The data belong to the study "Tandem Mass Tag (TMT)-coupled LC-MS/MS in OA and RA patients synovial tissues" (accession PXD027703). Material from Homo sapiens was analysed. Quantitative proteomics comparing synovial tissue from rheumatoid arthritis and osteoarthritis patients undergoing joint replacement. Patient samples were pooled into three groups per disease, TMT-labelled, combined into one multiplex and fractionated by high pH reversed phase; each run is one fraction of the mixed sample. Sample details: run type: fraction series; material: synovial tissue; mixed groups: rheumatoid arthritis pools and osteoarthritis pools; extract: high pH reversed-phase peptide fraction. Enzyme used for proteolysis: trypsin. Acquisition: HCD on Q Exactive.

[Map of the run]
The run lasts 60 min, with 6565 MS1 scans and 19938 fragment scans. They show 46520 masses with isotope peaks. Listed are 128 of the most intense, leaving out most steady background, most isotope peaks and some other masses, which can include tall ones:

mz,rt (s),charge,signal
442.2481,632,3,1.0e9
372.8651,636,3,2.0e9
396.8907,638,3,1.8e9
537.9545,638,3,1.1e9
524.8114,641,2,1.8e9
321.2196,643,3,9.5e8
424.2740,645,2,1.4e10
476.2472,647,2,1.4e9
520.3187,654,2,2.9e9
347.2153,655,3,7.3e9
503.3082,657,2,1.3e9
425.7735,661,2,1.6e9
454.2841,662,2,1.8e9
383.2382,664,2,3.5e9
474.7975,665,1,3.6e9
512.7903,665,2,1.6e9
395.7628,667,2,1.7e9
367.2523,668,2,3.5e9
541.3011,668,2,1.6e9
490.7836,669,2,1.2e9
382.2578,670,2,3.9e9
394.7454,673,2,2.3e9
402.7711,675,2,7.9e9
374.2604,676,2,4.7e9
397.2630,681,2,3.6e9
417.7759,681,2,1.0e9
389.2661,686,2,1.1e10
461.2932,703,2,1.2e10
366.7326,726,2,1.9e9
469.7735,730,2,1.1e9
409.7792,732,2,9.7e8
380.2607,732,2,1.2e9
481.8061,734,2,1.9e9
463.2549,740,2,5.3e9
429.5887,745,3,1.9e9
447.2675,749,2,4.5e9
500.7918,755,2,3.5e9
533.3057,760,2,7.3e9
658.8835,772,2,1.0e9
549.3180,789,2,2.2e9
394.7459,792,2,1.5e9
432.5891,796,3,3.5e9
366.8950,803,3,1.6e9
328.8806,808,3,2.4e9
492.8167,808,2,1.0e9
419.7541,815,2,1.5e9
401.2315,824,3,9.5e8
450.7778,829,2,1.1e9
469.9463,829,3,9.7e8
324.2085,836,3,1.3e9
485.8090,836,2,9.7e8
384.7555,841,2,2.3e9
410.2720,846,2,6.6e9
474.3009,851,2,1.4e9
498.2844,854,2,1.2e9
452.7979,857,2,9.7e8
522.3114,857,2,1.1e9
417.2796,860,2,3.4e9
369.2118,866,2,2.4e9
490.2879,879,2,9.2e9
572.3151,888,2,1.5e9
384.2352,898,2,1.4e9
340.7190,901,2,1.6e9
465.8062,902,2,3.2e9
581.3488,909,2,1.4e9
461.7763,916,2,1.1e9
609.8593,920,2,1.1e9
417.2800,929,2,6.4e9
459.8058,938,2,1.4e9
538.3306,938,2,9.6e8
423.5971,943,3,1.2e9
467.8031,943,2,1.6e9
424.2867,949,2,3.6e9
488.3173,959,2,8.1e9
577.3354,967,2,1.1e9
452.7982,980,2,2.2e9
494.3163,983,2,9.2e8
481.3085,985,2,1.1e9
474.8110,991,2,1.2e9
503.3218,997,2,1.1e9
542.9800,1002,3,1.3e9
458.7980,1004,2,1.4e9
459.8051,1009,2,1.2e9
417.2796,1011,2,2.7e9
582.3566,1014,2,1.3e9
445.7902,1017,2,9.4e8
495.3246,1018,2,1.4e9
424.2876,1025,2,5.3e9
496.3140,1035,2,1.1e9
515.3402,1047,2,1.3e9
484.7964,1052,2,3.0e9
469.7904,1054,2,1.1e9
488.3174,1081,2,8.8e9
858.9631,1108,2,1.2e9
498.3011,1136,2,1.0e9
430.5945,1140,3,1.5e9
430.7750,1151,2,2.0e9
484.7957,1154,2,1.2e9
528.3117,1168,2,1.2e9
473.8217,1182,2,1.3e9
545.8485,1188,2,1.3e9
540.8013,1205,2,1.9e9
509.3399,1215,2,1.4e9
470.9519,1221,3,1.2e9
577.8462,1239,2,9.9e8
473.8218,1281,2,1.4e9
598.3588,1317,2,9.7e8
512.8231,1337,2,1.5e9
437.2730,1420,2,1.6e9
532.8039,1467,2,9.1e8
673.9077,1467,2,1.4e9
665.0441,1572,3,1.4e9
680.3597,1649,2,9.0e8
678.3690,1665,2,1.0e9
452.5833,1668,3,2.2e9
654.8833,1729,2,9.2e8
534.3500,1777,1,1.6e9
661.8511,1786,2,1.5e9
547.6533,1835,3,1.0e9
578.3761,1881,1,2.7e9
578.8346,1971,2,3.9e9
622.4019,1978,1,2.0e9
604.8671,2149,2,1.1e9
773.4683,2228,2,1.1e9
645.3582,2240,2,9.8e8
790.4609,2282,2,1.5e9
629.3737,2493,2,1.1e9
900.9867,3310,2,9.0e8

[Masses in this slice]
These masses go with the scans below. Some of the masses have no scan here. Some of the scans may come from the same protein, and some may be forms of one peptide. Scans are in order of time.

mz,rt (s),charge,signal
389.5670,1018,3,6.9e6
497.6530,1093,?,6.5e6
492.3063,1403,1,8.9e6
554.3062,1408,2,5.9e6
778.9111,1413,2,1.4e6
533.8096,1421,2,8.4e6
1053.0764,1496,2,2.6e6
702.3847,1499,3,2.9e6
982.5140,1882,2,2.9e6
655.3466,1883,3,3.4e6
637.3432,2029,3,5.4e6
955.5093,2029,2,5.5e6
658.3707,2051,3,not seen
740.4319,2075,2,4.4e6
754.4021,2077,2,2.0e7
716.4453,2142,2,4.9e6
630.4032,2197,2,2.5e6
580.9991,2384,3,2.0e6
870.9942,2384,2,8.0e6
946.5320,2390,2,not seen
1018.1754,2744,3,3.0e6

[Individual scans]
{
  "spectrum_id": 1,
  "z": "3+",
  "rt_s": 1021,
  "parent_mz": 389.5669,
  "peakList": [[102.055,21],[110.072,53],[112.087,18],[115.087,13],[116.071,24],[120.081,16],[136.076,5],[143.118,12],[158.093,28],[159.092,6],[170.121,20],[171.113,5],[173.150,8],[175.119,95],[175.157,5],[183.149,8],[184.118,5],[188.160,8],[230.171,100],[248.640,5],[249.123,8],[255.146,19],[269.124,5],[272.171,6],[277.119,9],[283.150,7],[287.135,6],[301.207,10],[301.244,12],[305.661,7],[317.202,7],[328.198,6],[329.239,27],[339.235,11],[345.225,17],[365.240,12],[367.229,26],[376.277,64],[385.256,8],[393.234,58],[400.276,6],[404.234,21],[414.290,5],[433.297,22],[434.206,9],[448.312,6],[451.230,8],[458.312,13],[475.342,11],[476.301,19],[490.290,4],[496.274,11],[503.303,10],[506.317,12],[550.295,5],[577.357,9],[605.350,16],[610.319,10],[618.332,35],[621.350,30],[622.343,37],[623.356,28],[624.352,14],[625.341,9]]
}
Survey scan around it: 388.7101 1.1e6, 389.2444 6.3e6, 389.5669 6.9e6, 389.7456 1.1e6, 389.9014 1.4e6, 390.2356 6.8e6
Fragment ions: 175.119 -> y1, 345.225 -> y3, 458.312 -> y4, 367.229 -> b1, 184.118 -> b1^2, 496.274 -> b2, 248.640 -> b2^2, 610.319 -> b3, 305.661 -> b3^2, 158.093 -> y1-NH3, 328.198 -> y3-NH3, 339.235 -> a1, 102.055 -> immonium E, 110.072 -> immonium H, 112.087 -> immonium R-NH3, 230.171 -> whole tag
Proposed sequence: [TMT6plex]-HENVIGIR (confidence 0.99)
Source protein: Mitogen-activated protein kinase 3 (MAPK3, P27361)

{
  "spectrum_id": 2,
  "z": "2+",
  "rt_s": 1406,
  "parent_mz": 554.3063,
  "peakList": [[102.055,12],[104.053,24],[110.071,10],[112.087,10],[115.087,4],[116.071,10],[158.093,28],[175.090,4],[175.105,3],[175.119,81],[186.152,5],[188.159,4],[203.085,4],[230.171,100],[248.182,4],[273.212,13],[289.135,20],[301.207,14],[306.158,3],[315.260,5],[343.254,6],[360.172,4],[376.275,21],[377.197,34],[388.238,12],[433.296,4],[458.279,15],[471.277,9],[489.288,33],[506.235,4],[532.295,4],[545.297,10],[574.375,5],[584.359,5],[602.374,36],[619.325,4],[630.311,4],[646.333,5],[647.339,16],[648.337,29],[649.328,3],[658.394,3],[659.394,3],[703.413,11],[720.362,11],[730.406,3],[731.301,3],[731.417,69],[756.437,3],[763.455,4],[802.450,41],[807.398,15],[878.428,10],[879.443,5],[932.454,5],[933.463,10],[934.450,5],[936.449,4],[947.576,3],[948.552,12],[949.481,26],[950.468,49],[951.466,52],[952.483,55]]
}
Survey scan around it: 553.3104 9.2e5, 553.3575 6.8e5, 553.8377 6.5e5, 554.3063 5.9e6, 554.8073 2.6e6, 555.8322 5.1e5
Fragment ions: 175.119 -> y1, 306.158 -> y2, 377.197 -> y3, 506.235 -> y4, 619.325 -> y5, 720.362 -> y6, 807.398 -> y7, 301.207 -> b1, 388.238 -> b2, 489.288 -> b3, 602.374 -> b4, 731.417 -> b5, 802.450 -> b6, 158.093 -> y1-NH3, 289.135 -> y2-NH3, 360.172 -> y3-NH3, 471.277 -> b3-H2O, 584.359 -> b4-H2O, 273.212 -> a1, 574.375 -> a4, 703.413 -> a5, 545.297 -> p-H2O^2, 175.090 -> AM-CO internal, 203.085 -> AM internal, 102.055 -> immonium E, 104.053 -> immonium M, 112.087 -> immonium R-NH3, 230.171 -> whole tag
Proposed sequence: [TMT6plex]-ASTLEAMR (confidence 0.99)
Source protein: Mitogen-activated protein kinase 3 (MAPK3, P27361)

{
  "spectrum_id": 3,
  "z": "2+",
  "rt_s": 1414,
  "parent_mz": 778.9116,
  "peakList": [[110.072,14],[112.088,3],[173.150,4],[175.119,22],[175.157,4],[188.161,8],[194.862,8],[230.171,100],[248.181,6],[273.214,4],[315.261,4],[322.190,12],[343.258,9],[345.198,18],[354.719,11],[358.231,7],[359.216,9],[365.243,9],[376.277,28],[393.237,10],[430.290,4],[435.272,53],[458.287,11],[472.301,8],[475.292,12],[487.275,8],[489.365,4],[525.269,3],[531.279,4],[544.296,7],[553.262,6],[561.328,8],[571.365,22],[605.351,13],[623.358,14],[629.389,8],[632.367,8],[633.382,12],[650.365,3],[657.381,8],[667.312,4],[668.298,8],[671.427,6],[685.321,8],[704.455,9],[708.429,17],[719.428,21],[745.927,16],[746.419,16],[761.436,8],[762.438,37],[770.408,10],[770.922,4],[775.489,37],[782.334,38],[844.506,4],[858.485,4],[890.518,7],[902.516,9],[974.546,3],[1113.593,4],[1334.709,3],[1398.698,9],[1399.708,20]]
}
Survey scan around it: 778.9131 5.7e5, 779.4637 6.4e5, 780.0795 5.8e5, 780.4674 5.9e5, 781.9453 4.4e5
Fragment ions: 376.277 -> y1, 489.365 -> y2, 704.455 -> y4, 775.489 -> y5, 890.518 -> y6, 393.237 -> b1, 553.262 -> b2, 667.312 -> b3, 782.334 -> b4, 365.243 -> a1, 525.269 -> a2, 770.408 -> p-NH3^2, 230.171 -> whole tag
Proposed sequence: [TMT6plex]-YC[Carbamidomethyl]NN[Deamidated]ATNLK[TMT6plex] (confidence 0.99)
Source protein: NADPH oxidase 2 (CYBB, P04839)

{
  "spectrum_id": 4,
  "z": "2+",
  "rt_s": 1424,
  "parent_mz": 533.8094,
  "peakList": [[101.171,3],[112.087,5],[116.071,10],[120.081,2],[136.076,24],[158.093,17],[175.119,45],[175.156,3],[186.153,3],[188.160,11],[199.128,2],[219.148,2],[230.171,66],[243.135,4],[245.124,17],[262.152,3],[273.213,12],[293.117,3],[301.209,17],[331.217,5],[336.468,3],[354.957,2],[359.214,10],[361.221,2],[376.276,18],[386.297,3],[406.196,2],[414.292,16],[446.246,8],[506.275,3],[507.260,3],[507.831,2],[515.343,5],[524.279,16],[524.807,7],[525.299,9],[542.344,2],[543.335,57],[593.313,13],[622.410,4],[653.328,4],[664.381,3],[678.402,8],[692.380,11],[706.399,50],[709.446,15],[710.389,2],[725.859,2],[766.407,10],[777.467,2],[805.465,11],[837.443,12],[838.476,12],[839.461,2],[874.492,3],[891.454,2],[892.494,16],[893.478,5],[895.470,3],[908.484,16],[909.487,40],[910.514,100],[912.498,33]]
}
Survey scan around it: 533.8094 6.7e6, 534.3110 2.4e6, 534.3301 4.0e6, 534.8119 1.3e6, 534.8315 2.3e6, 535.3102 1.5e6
Fragment ions: 175.119 -> y1, 262.152 -> y2, 361.221 -> y3, 359.214 -> b1, 706.399 -> b4, 805.465 -> b5, 892.494 -> b6, 158.093 -> y1-NH3, 245.124 -> y2-NH3, 874.492 -> b6-H2O, 331.217 -> a1, 678.402 -> a4, 524.807 -> p-H2O^2, 525.299 -> p-NH3^2, 112.087 -> immonium R-NH3, 120.081 -> immonium F, 230.171 -> whole tag
Proposed sequence: [TMT6plex]-EFLSVSR (confidence 0.35); or [TMT6plex]-FISEVSR (confidence 0.10)
Another sequence also explains some of the peaks.
Source protein: Transmembrane protease serine 7 (TMPRSS7, Q7RTY8), if the peptide is right

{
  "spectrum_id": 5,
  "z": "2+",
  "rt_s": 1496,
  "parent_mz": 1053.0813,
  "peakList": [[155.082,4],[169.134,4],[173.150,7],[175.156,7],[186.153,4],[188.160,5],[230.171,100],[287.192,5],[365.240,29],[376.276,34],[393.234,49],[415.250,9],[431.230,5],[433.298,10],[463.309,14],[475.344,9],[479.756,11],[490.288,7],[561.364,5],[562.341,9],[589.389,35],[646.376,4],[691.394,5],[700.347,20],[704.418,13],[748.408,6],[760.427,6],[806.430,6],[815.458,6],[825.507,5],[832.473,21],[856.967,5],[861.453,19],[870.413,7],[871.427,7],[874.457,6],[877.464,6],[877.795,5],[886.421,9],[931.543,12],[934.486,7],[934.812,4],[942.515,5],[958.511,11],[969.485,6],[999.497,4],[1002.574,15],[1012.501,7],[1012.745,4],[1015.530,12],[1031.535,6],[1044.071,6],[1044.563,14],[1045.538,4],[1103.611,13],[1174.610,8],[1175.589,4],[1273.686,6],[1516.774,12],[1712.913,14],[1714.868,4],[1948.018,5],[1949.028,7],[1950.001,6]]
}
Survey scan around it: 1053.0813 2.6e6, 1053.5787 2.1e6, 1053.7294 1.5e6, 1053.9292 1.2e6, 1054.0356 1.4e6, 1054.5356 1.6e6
Fragment ions: 376.276 -> y1, 475.344 -> y2, 589.389 -> y3, 704.418 -> y4, 832.473 -> y5, 931.543 -> y6, 1002.574 -> y7, 1712.913 -> y14, 856.967 -> y14^2, 393.234 -> b1, 490.288 -> b2, 646.376 -> b4, 760.427 -> b5, 874.457 -> b6, 1174.610 -> b9, 1273.686 -> b10, 1516.774 -> b12, 815.458 -> y5-NH3, 365.240 -> a1, 561.364 -> a3, 1044.071 -> p-H2O^2, 1044.563 -> p-NH3^2, 230.171 -> whole tag
Proposed sequence: [TMT6plex]-YPVGNNQTAVQDNVK[TMT6plex] (confidence 0.90)
Source protein: Aquaporin-1 (AQP1, P29972)

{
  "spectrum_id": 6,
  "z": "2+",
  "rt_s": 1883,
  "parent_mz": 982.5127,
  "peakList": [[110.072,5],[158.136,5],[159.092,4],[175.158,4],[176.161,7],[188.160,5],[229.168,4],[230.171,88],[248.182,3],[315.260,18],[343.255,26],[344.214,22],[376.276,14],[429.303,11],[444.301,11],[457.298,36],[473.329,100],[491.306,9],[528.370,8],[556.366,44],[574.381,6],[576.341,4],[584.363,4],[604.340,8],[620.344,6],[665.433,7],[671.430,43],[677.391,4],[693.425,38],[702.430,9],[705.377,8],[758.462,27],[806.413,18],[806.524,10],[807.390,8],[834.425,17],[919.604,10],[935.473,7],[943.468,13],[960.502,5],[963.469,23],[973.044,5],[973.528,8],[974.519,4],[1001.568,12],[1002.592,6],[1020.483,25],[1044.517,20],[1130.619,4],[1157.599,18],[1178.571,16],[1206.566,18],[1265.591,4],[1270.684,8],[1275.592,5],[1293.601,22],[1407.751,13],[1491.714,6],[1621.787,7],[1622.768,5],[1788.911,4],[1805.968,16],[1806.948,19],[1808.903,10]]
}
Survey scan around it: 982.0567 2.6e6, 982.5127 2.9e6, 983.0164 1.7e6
Fragment ions: 376.276 -> y1, 473.329 -> y2, 574.381 -> y3, 671.430 -> y4, 758.462 -> y5, 1001.568 -> y7, 1130.619 -> y8, 1621.787 -> y12, 343.255 -> b1, 444.301 -> b2, 604.340 -> b3, 705.377 -> b4, 834.425 -> b5, 963.469 -> b6, 1020.483 -> b7, 1206.566 -> b8, 1293.601 -> b9, 1491.714 -> b11, 556.366 -> y3-H2O, 1275.592 -> b9-H2O, 315.260 -> a1, 576.341 -> a3, 677.391 -> a4, 935.473 -> a6, 1178.571 -> a8, 973.528 -> p-H2O^2, 159.092 -> immonium W, 230.171 -> whole tag
Proposed sequence: [TMT6plex]-ITC[Carbamidomethyl]TEEGWSPTPK[TMT6plex] (confidence 0.99)
Source protein: Complement factor H-related protein 1 (CFHR1, Q03591) (or a close relative)
Looks chimeric with: [TMT6plex]-NLVHIITHGEEK[TMT6plex]D [z=2] - 457.298 -> b2, 491.306 -> y2, 620.344 -> y3, 693.425 -> b4, 806.413 -> y5, 943.468 -> y6, 1044.517 -> y7, 1157.599 -> y8, 1270.684 -> y9, 1407.751 -> y10

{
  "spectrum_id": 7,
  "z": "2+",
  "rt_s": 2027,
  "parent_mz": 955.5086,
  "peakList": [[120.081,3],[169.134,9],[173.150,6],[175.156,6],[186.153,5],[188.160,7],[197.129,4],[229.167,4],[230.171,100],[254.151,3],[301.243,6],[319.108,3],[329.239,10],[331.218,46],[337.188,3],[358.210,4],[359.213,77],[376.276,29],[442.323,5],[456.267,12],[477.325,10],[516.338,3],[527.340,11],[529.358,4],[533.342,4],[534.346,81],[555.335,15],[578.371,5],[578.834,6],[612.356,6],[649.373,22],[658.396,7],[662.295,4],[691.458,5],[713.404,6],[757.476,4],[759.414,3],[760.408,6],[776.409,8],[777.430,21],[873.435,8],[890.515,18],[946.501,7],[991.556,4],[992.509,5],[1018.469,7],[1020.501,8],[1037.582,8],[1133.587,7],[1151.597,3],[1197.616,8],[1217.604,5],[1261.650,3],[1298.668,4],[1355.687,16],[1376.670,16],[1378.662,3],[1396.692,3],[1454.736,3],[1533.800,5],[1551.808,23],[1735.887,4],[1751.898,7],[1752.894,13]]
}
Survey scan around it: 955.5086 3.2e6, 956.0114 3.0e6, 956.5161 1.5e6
Fragment ions: 376.276 -> y1, 477.325 -> y2, 534.346 -> y3, 649.373 -> y4, 777.430 -> y5, 890.515 -> y6, 1037.582 -> y7, 1197.616 -> y8, 1298.668 -> y9, 1355.687 -> y10, 1551.808 -> y12, 776.409 -> y12^2, 359.213 -> b1, 456.267 -> b2, 555.335 -> b3, 612.356 -> b4, 713.404 -> b5, 873.435 -> b6, 1020.501 -> b7, 1133.587 -> b8, 1261.650 -> b9, 1376.670 -> b10, 516.338 -> y3-H2O, 759.414 -> y5-H2O, 760.408 -> y5-NH3, 1533.800 -> y12-H2O, 331.218 -> a1, 527.340 -> a3, 992.509 -> a7, 946.501 -> p-H2O^2, 169.134 -> PV-CO internal, 197.129 -> PV internal, 254.151 -> PVG internal, 319.108 -> GTC[Carbamidomethyl] internal, 662.295 -> PVGTC[Carbamidomethyl]F internal, 120.081 -> immonium F, 230.171 -> whole tag
Proposed sequence: [TMT6plex]-EPVGTC[Carbamidomethyl]FLQDGTK[TMT6plex] (confidence 0.99)
Source protein: Integrin alpha-V (ITGAV, P06756)

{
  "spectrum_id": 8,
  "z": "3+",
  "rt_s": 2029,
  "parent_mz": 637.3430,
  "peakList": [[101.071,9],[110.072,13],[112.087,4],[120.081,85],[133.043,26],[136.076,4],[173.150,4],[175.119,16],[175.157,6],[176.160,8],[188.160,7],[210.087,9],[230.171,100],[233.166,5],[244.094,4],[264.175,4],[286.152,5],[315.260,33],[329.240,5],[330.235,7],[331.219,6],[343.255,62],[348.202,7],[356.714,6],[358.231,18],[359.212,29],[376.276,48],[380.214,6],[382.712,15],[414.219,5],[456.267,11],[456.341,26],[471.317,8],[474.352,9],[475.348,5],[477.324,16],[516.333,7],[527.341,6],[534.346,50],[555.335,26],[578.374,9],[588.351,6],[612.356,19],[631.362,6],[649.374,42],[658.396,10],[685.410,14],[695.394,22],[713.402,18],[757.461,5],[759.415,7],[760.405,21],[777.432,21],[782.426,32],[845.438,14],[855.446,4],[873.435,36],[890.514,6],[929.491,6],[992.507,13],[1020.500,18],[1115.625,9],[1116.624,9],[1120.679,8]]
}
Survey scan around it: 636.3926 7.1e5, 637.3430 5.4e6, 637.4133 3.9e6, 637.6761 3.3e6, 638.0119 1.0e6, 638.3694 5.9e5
Same neutral mass as scan 7, in a different charge state and at about the same time. Recurring here: scan 7's b6, b7, y1, y2, y3, y4, y5 and y6.
Fragment ions: 376.276 -> y1, 477.324 -> y2, 534.346 -> y3, 649.374 -> y4, 777.432 -> y5, 890.514 -> y6, 359.212 -> b1, 456.267 -> b2, 555.335 -> b3, 612.356 -> b4, 713.402 -> b5, 873.435 -> b6, 1020.500 -> b7, 516.333 -> y3-H2O, 631.362 -> y4-H2O, 759.415 -> y5-H2O, 760.405 -> y5-NH3, 380.214 -> y5-H2O^2, 695.394 -> b5-H2O, 331.219 -> a1, 527.341 -> a3, 685.410 -> a5, 845.438 -> a6, 992.507 -> a7, 244.094 -> QD internal, 101.071 -> immonium Q, 120.081 -> immonium F, 133.043 -> immonium C(cam), 230.171 -> whole tag
Proposed sequence: [TMT6plex]-EPVGTC[Carbamidomethyl]FLQDGTK[TMT6plex] (confidence 0.99)
Source protein: Integrin alpha-V (ITGAV, P06756)

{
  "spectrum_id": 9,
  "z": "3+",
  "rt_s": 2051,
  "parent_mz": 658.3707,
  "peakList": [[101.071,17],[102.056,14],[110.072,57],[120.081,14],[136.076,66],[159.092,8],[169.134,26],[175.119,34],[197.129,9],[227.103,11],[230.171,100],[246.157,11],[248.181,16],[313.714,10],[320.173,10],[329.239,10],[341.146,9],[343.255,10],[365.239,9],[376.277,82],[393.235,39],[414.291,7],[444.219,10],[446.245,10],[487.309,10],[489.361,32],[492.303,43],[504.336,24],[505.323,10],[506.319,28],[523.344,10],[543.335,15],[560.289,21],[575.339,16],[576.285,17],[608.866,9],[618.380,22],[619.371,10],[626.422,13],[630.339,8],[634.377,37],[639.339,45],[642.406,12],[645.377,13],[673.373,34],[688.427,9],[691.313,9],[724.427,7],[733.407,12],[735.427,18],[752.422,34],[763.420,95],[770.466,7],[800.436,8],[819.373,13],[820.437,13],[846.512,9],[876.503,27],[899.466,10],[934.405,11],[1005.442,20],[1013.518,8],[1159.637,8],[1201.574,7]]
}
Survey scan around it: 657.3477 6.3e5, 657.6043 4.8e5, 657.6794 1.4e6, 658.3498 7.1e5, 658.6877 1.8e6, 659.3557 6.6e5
Fragment ions: 376.277 -> y1, 489.361 -> y2, 626.422 -> y3, 313.714 -> y3^2, 846.512 -> y5, 446.245 -> b2, 560.289 -> b3, 673.373 -> b4, 899.466 -> b6, 1013.518 -> b7, 752.422 -> b5-H2O, 645.377 -> a4, 341.146 -> PEN internal, 102.056 -> immonium E, 110.072 -> immonium H, 136.076 -> immonium Y, 230.171 -> whole tag
Proposed sequence: [TMT6plex]-TDNLPENLGYHLK[TMT6plex] picked at isotope +1 (confidence 0.99)
Source protein: AMP deaminase 1 (AMPD1, P23109)

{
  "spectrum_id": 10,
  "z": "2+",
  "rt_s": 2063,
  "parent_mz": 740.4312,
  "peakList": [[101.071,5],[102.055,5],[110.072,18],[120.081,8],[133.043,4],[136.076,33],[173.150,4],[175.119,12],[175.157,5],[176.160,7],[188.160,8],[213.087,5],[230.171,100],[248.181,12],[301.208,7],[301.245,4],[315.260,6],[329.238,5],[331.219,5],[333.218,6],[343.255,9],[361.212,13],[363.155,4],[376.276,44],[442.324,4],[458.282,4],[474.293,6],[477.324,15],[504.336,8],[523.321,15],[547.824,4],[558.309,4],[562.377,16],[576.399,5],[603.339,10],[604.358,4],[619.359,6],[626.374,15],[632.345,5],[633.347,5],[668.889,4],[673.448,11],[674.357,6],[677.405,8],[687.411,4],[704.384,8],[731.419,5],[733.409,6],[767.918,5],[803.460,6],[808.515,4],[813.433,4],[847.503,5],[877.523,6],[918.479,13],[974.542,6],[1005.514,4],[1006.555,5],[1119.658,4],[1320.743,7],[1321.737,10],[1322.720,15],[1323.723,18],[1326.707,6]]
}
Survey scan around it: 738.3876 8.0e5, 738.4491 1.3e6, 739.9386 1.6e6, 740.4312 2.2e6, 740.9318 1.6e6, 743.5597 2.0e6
Fragment ions: 376.276 -> y1, 562.377 -> y3, 677.405 -> y4, 877.523 -> y6, 1006.555 -> y7, 1119.658 -> y8, 361.212 -> b1, 474.293 -> b2, 603.339 -> b3, 704.384 -> b4, 803.460 -> b5, 918.479 -> b6, 1005.514 -> b7, 333.218 -> a1, 731.419 -> p-H2O^2, 102.055 -> immonium E, 230.171 -> whole tag
Proposed sequence: [TMT6plex]-MLETVDSVK[TMT6plex] (confidence 0.99)
Source protein: Pyridoxal phosphate homeostasis protein (PLPBP, O94903)

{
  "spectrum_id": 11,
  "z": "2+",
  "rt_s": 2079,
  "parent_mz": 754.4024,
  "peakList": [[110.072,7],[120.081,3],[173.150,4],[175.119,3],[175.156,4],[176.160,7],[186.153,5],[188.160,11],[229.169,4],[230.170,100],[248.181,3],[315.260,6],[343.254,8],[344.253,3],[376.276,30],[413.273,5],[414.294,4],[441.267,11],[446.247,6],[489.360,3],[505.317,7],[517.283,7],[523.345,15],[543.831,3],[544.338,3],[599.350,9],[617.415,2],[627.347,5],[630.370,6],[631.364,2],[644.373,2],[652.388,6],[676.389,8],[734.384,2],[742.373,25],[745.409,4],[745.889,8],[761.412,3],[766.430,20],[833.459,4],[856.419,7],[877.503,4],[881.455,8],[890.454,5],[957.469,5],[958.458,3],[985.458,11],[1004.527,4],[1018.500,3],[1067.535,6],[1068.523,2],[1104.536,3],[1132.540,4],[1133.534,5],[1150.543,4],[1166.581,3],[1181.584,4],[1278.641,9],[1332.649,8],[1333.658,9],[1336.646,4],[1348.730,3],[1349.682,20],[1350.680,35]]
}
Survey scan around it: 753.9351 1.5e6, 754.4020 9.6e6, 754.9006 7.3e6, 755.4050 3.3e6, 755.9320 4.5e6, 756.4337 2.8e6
Fragment ions: 376.276 -> y1, 523.345 -> y2, 652.388 -> y3, 766.430 -> y4, 881.455 -> y5, 1067.535 -> y6, 1181.584 -> y7, 441.267 -> b2, 627.347 -> b3, 742.373 -> b4, 856.419 -> b5, 985.458 -> b6, 413.273 -> a2, 599.350 -> a3, 957.469 -> a6, 745.889 -> p-NH3^2, 120.081 -> immonium F, 230.170 -> whole tag
Proposed sequence: [TMT6plex]-PNWDNEFK[TMT6plex] (confidence 0.99)
Source protein: NADPH oxidase 2 (CYBB, P04839)

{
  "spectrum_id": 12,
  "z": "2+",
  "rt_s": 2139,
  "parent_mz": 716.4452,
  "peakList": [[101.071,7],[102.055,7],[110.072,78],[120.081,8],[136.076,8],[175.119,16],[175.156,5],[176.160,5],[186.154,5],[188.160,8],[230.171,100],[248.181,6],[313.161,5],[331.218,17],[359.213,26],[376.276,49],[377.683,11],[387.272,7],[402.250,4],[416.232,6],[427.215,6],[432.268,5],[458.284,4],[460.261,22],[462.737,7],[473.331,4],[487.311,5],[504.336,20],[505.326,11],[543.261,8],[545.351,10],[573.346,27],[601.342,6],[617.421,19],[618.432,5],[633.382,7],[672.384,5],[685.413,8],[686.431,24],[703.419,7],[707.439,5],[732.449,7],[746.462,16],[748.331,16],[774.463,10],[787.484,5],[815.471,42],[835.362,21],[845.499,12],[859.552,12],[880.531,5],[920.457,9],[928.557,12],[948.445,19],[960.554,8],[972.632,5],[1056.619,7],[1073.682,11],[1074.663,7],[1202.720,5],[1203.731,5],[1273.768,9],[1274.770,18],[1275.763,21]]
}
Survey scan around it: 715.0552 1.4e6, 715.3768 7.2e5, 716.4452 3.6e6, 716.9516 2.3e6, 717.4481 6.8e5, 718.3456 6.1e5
Fragment ions: 376.276 -> y1, 504.336 -> y2, 617.421 -> y3, 746.462 -> y4, 859.552 -> y5, 972.632 -> y6, 1073.682 -> y7, 359.213 -> b1, 460.261 -> b2, 573.346 -> b3, 686.431 -> b4, 815.471 -> b5, 928.557 -> b6, 1056.619 -> b7, 487.311 -> y2-NH3, 331.218 -> a1, 432.268 -> a2, 545.351 -> a3, 787.484 -> a5, 707.439 -> p-H2O^2, 101.071 -> immonium Q, 102.055 -> immonium E, 230.171 -> whole tag
Proposed sequence: [TMT6plex]-ETLLEIQK[TMT6plex] (confidence 0.99)
Source protein: Chloride channel CLIC-like protein 1 (CLCC1, Q96S66)

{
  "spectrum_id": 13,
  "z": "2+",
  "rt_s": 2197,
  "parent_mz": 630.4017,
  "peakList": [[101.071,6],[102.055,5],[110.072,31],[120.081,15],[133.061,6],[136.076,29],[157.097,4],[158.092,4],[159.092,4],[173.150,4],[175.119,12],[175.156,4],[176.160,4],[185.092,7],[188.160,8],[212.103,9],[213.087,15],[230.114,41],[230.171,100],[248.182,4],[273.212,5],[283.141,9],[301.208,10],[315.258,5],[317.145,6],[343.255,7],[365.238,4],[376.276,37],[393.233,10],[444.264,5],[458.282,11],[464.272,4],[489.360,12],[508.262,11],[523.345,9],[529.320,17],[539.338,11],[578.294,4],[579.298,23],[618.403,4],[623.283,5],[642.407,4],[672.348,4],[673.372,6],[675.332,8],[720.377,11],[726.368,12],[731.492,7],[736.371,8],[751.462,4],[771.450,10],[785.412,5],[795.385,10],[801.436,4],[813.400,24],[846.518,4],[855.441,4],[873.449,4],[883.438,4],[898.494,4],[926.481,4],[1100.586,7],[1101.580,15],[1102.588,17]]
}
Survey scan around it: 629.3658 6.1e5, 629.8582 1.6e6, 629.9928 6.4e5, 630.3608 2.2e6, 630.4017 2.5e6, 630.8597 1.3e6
Fragment ions: 376.276 -> y1, 489.360 -> y2, 618.403 -> y3, 731.492 -> y4, 846.518 -> y5, 301.208 -> b1, 529.320 -> b3, 642.407 -> b4, 771.450 -> b5, 273.212 -> a1, 102.055 -> immonium E, 230.171 -> whole tag
Proposed sequence: [TMT6plex]-AIDLEIK[TMT6plex] (confidence 0.65); or [TMT6plex]-PTTLELK[TMT6plex] (confidence 0.30)
Another sequence also explains some of the peaks.
Source protein: Nexilin (NEXN, Q0ZGT2), if the peptide is right

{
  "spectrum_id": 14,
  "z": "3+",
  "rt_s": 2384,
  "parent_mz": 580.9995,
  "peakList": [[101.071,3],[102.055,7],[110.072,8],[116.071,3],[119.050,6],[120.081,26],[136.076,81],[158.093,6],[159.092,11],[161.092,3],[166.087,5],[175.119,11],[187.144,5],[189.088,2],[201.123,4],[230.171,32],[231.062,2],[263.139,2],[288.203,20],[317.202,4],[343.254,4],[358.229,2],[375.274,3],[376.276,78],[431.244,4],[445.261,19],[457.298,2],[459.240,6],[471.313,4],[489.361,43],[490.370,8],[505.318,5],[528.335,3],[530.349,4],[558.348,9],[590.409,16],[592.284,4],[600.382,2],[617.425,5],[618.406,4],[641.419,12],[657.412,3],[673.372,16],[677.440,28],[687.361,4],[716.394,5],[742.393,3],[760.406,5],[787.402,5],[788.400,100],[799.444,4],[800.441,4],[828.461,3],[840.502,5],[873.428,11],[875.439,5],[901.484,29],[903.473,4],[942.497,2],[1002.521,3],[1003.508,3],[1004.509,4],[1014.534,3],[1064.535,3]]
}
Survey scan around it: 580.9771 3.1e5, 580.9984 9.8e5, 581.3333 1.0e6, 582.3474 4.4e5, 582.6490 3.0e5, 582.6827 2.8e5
Fragment ions: 376.276 -> y1, 489.361 -> y2, 590.409 -> y3, 677.440 -> y4, 840.502 -> y5, 317.202 -> b1, 445.261 -> b2, 558.348 -> b3, 673.372 -> b4, 788.400 -> b5, 901.484 -> b6, 530.349 -> a3, 760.406 -> a5, 161.092 -> ST-CO internal, 189.088 -> ST internal, 231.062 -> DD internal, 101.071 -> immonium Q, 136.076 -> immonium Y, 230.171 -> whole tag
Proposed sequence: [TMT6plex]-SQIDDLYSTIK[TMT6plex] (confidence 0.99)
Source protein: Long-chain-fatty-acid--CoA ligase 1 (ACSL1, P33121)

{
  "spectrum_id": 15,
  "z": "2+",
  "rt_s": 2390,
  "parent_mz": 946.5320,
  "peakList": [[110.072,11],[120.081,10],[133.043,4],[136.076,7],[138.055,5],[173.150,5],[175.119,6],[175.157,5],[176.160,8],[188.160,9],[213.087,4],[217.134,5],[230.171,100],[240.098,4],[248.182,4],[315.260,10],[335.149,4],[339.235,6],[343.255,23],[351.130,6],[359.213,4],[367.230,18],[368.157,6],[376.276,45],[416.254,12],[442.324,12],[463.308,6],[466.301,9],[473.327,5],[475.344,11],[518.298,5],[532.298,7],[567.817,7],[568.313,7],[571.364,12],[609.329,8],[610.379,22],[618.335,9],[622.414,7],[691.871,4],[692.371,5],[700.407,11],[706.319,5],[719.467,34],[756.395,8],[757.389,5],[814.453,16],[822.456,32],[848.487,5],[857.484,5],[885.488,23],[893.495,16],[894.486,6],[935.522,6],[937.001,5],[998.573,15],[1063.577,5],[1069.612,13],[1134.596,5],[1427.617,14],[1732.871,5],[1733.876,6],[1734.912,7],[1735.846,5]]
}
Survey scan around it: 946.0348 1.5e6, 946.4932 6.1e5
Fragment ions: 376.276 -> y1, 463.308 -> y2, 610.379 -> y3, 822.456 -> y5, 893.495 -> y6, 343.255 -> b1, 442.324 -> b2, 571.364 -> b3, 700.407 -> b4, 814.453 -> b5, 885.488 -> b6, 998.573 -> b7, 1069.612 -> b8, 315.260 -> a1, 120.081 -> immonium F, 230.171 -> whole tag
Proposed sequence: [TMT6plex]-LVEENALAPDFSK[TMT6plex] picked at isotope +1 (confidence 0.99)
Source protein: Multimerin-1 (MMRN1, Q13201)

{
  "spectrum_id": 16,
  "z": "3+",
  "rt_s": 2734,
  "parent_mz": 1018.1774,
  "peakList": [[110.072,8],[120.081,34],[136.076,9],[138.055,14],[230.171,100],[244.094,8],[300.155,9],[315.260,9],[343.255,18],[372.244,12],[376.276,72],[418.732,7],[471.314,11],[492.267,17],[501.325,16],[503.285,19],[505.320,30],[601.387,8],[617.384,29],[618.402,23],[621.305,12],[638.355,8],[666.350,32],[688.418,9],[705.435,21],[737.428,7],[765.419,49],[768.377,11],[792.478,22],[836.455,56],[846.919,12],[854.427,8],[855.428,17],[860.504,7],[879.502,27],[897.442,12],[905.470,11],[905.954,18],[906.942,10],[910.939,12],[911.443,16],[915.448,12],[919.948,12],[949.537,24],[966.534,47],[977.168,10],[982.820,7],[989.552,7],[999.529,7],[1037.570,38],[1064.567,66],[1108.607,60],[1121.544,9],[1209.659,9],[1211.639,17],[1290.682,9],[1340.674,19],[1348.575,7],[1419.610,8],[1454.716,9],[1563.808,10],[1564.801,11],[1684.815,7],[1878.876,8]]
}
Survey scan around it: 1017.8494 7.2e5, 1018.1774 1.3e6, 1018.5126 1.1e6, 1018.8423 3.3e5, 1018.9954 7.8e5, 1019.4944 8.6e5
Fragment ions: 376.276 -> y1, 505.320 -> y2, 618.402 -> y3, 705.435 -> y4, 879.502 -> y6, 966.534 -> y7, 1037.570 -> y8, 343.255 -> b1, 503.285 -> b2, 666.350 -> b3, 765.419 -> b4, 836.455 -> b5, 949.537 -> b6, 1064.567 -> b7, 1211.639 -> b8, 1340.674 -> b9, 315.260 -> a1, 638.355 -> a3, 737.428 -> a4, 300.155 -> ALD internal, 120.081 -> immonium F, 136.076 -> immonium Y, 230.171 -> whole tag
Proposed sequence: [TMT6plex]-LC[Carbamidomethyl]YVALDFEQEM[Oxidation]ATVASSSSLEK[TMT6plex] (confidence 0.99)
Source protein: POTE ankyrin domain family member F (POTEF, A5A3E0)

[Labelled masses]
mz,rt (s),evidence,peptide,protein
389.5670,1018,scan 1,[TMT6plex]-HENVIGIR,MAPK3
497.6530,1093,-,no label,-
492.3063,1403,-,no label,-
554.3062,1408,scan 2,[TMT6plex]-ASTLEAMR,MAPK3
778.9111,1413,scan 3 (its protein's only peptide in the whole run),[TMT6plex]-YC[Carbamidomethyl]NN[Deamidated]ATNLK[TMT6plex],CYBB (rests on one peptide)
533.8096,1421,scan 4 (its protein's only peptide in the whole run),[TMT6plex]-EFLSVSR (only a guess),"TMPRSS7, if the peptide is right (rests on one peptide)"
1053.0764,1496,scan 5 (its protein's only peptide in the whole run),[TMT6plex]-YPVGNNQTAVQDNVK[TMT6plex],AQP1 (rests on one peptide)
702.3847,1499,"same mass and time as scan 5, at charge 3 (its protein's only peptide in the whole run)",[TMT6plex]-YPVGNNQTAVQDNVK[TMT6plex],AQP1 (rests on one peptide)
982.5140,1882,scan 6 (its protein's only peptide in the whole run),[TMT6plex]-ITC[Carbamidomethyl]TEEGWSPTPK[TMT6plex],CFHR1 (or a close relative) (rests on one peptide)
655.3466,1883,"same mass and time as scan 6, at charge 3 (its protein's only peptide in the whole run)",[TMT6plex]-ITC[Carbamidomethyl]TEEGWSPTPK[TMT6plex],CFHR1 (or a close relative) (rests on one peptide)
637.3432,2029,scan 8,[TMT6plex]-EPVGTC[Carbamidomethyl]FLQDGTK[TMT6plex],ITGAV
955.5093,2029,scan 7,[TMT6plex]-EPVGTC[Carbamidomethyl]FLQDGTK[TMT6plex],ITGAV
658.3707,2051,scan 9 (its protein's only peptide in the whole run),[TMT6plex]-TDNLPENLGYHLK[TMT6plex] picked at isotope +1,AMPD1 (rests on one peptide)
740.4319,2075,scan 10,[TMT6plex]-MLETVDSVK[TMT6plex],PLPBP
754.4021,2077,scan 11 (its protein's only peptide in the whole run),[TMT6plex]-PNWDNEFK[TMT6plex],CYBB (rests on one peptide)
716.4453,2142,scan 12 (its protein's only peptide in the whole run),[TMT6plex]-ETLLEIQK[TMT6plex],CLCC1 (rests on one peptide)
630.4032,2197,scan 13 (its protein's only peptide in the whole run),[TMT6plex]-AIDLEIK[TMT6plex] (uncertain),"NEXN, if the peptide is right (rests on one peptide)"
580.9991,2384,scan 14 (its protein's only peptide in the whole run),[TMT6plex]-SQIDDLYSTIK[TMT6plex],ACSL1 (rests on one peptide)
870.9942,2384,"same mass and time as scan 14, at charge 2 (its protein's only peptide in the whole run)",[TMT6plex]-SQIDDLYSTIK[TMT6plex],ACSL1 (rests on one peptide)
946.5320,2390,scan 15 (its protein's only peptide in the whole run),[TMT6plex]-LVEENALAPDFSK[TMT6plex] picked at isotope +1,MMRN1 (rests on one peptide)
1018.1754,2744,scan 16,[TMT6plex]-LC[Carbamidomethyl]YVALDFEQEM[Oxidation]ATVASSSSLEK[TMT6plex],POTEF

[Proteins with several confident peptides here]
- Scans 1 and 2: 2 peptides of Mitogen-activated protein kinase 3 (MAPK3, P27361). These scans cover residues 97-104 and 109-116 of its 379 residues.
- Scans 3 and 11: 2 peptides of NADPH oxidase 2 (CYBB, P04839). These scans cover residues 427-435 and 514-521 of its 570 residues.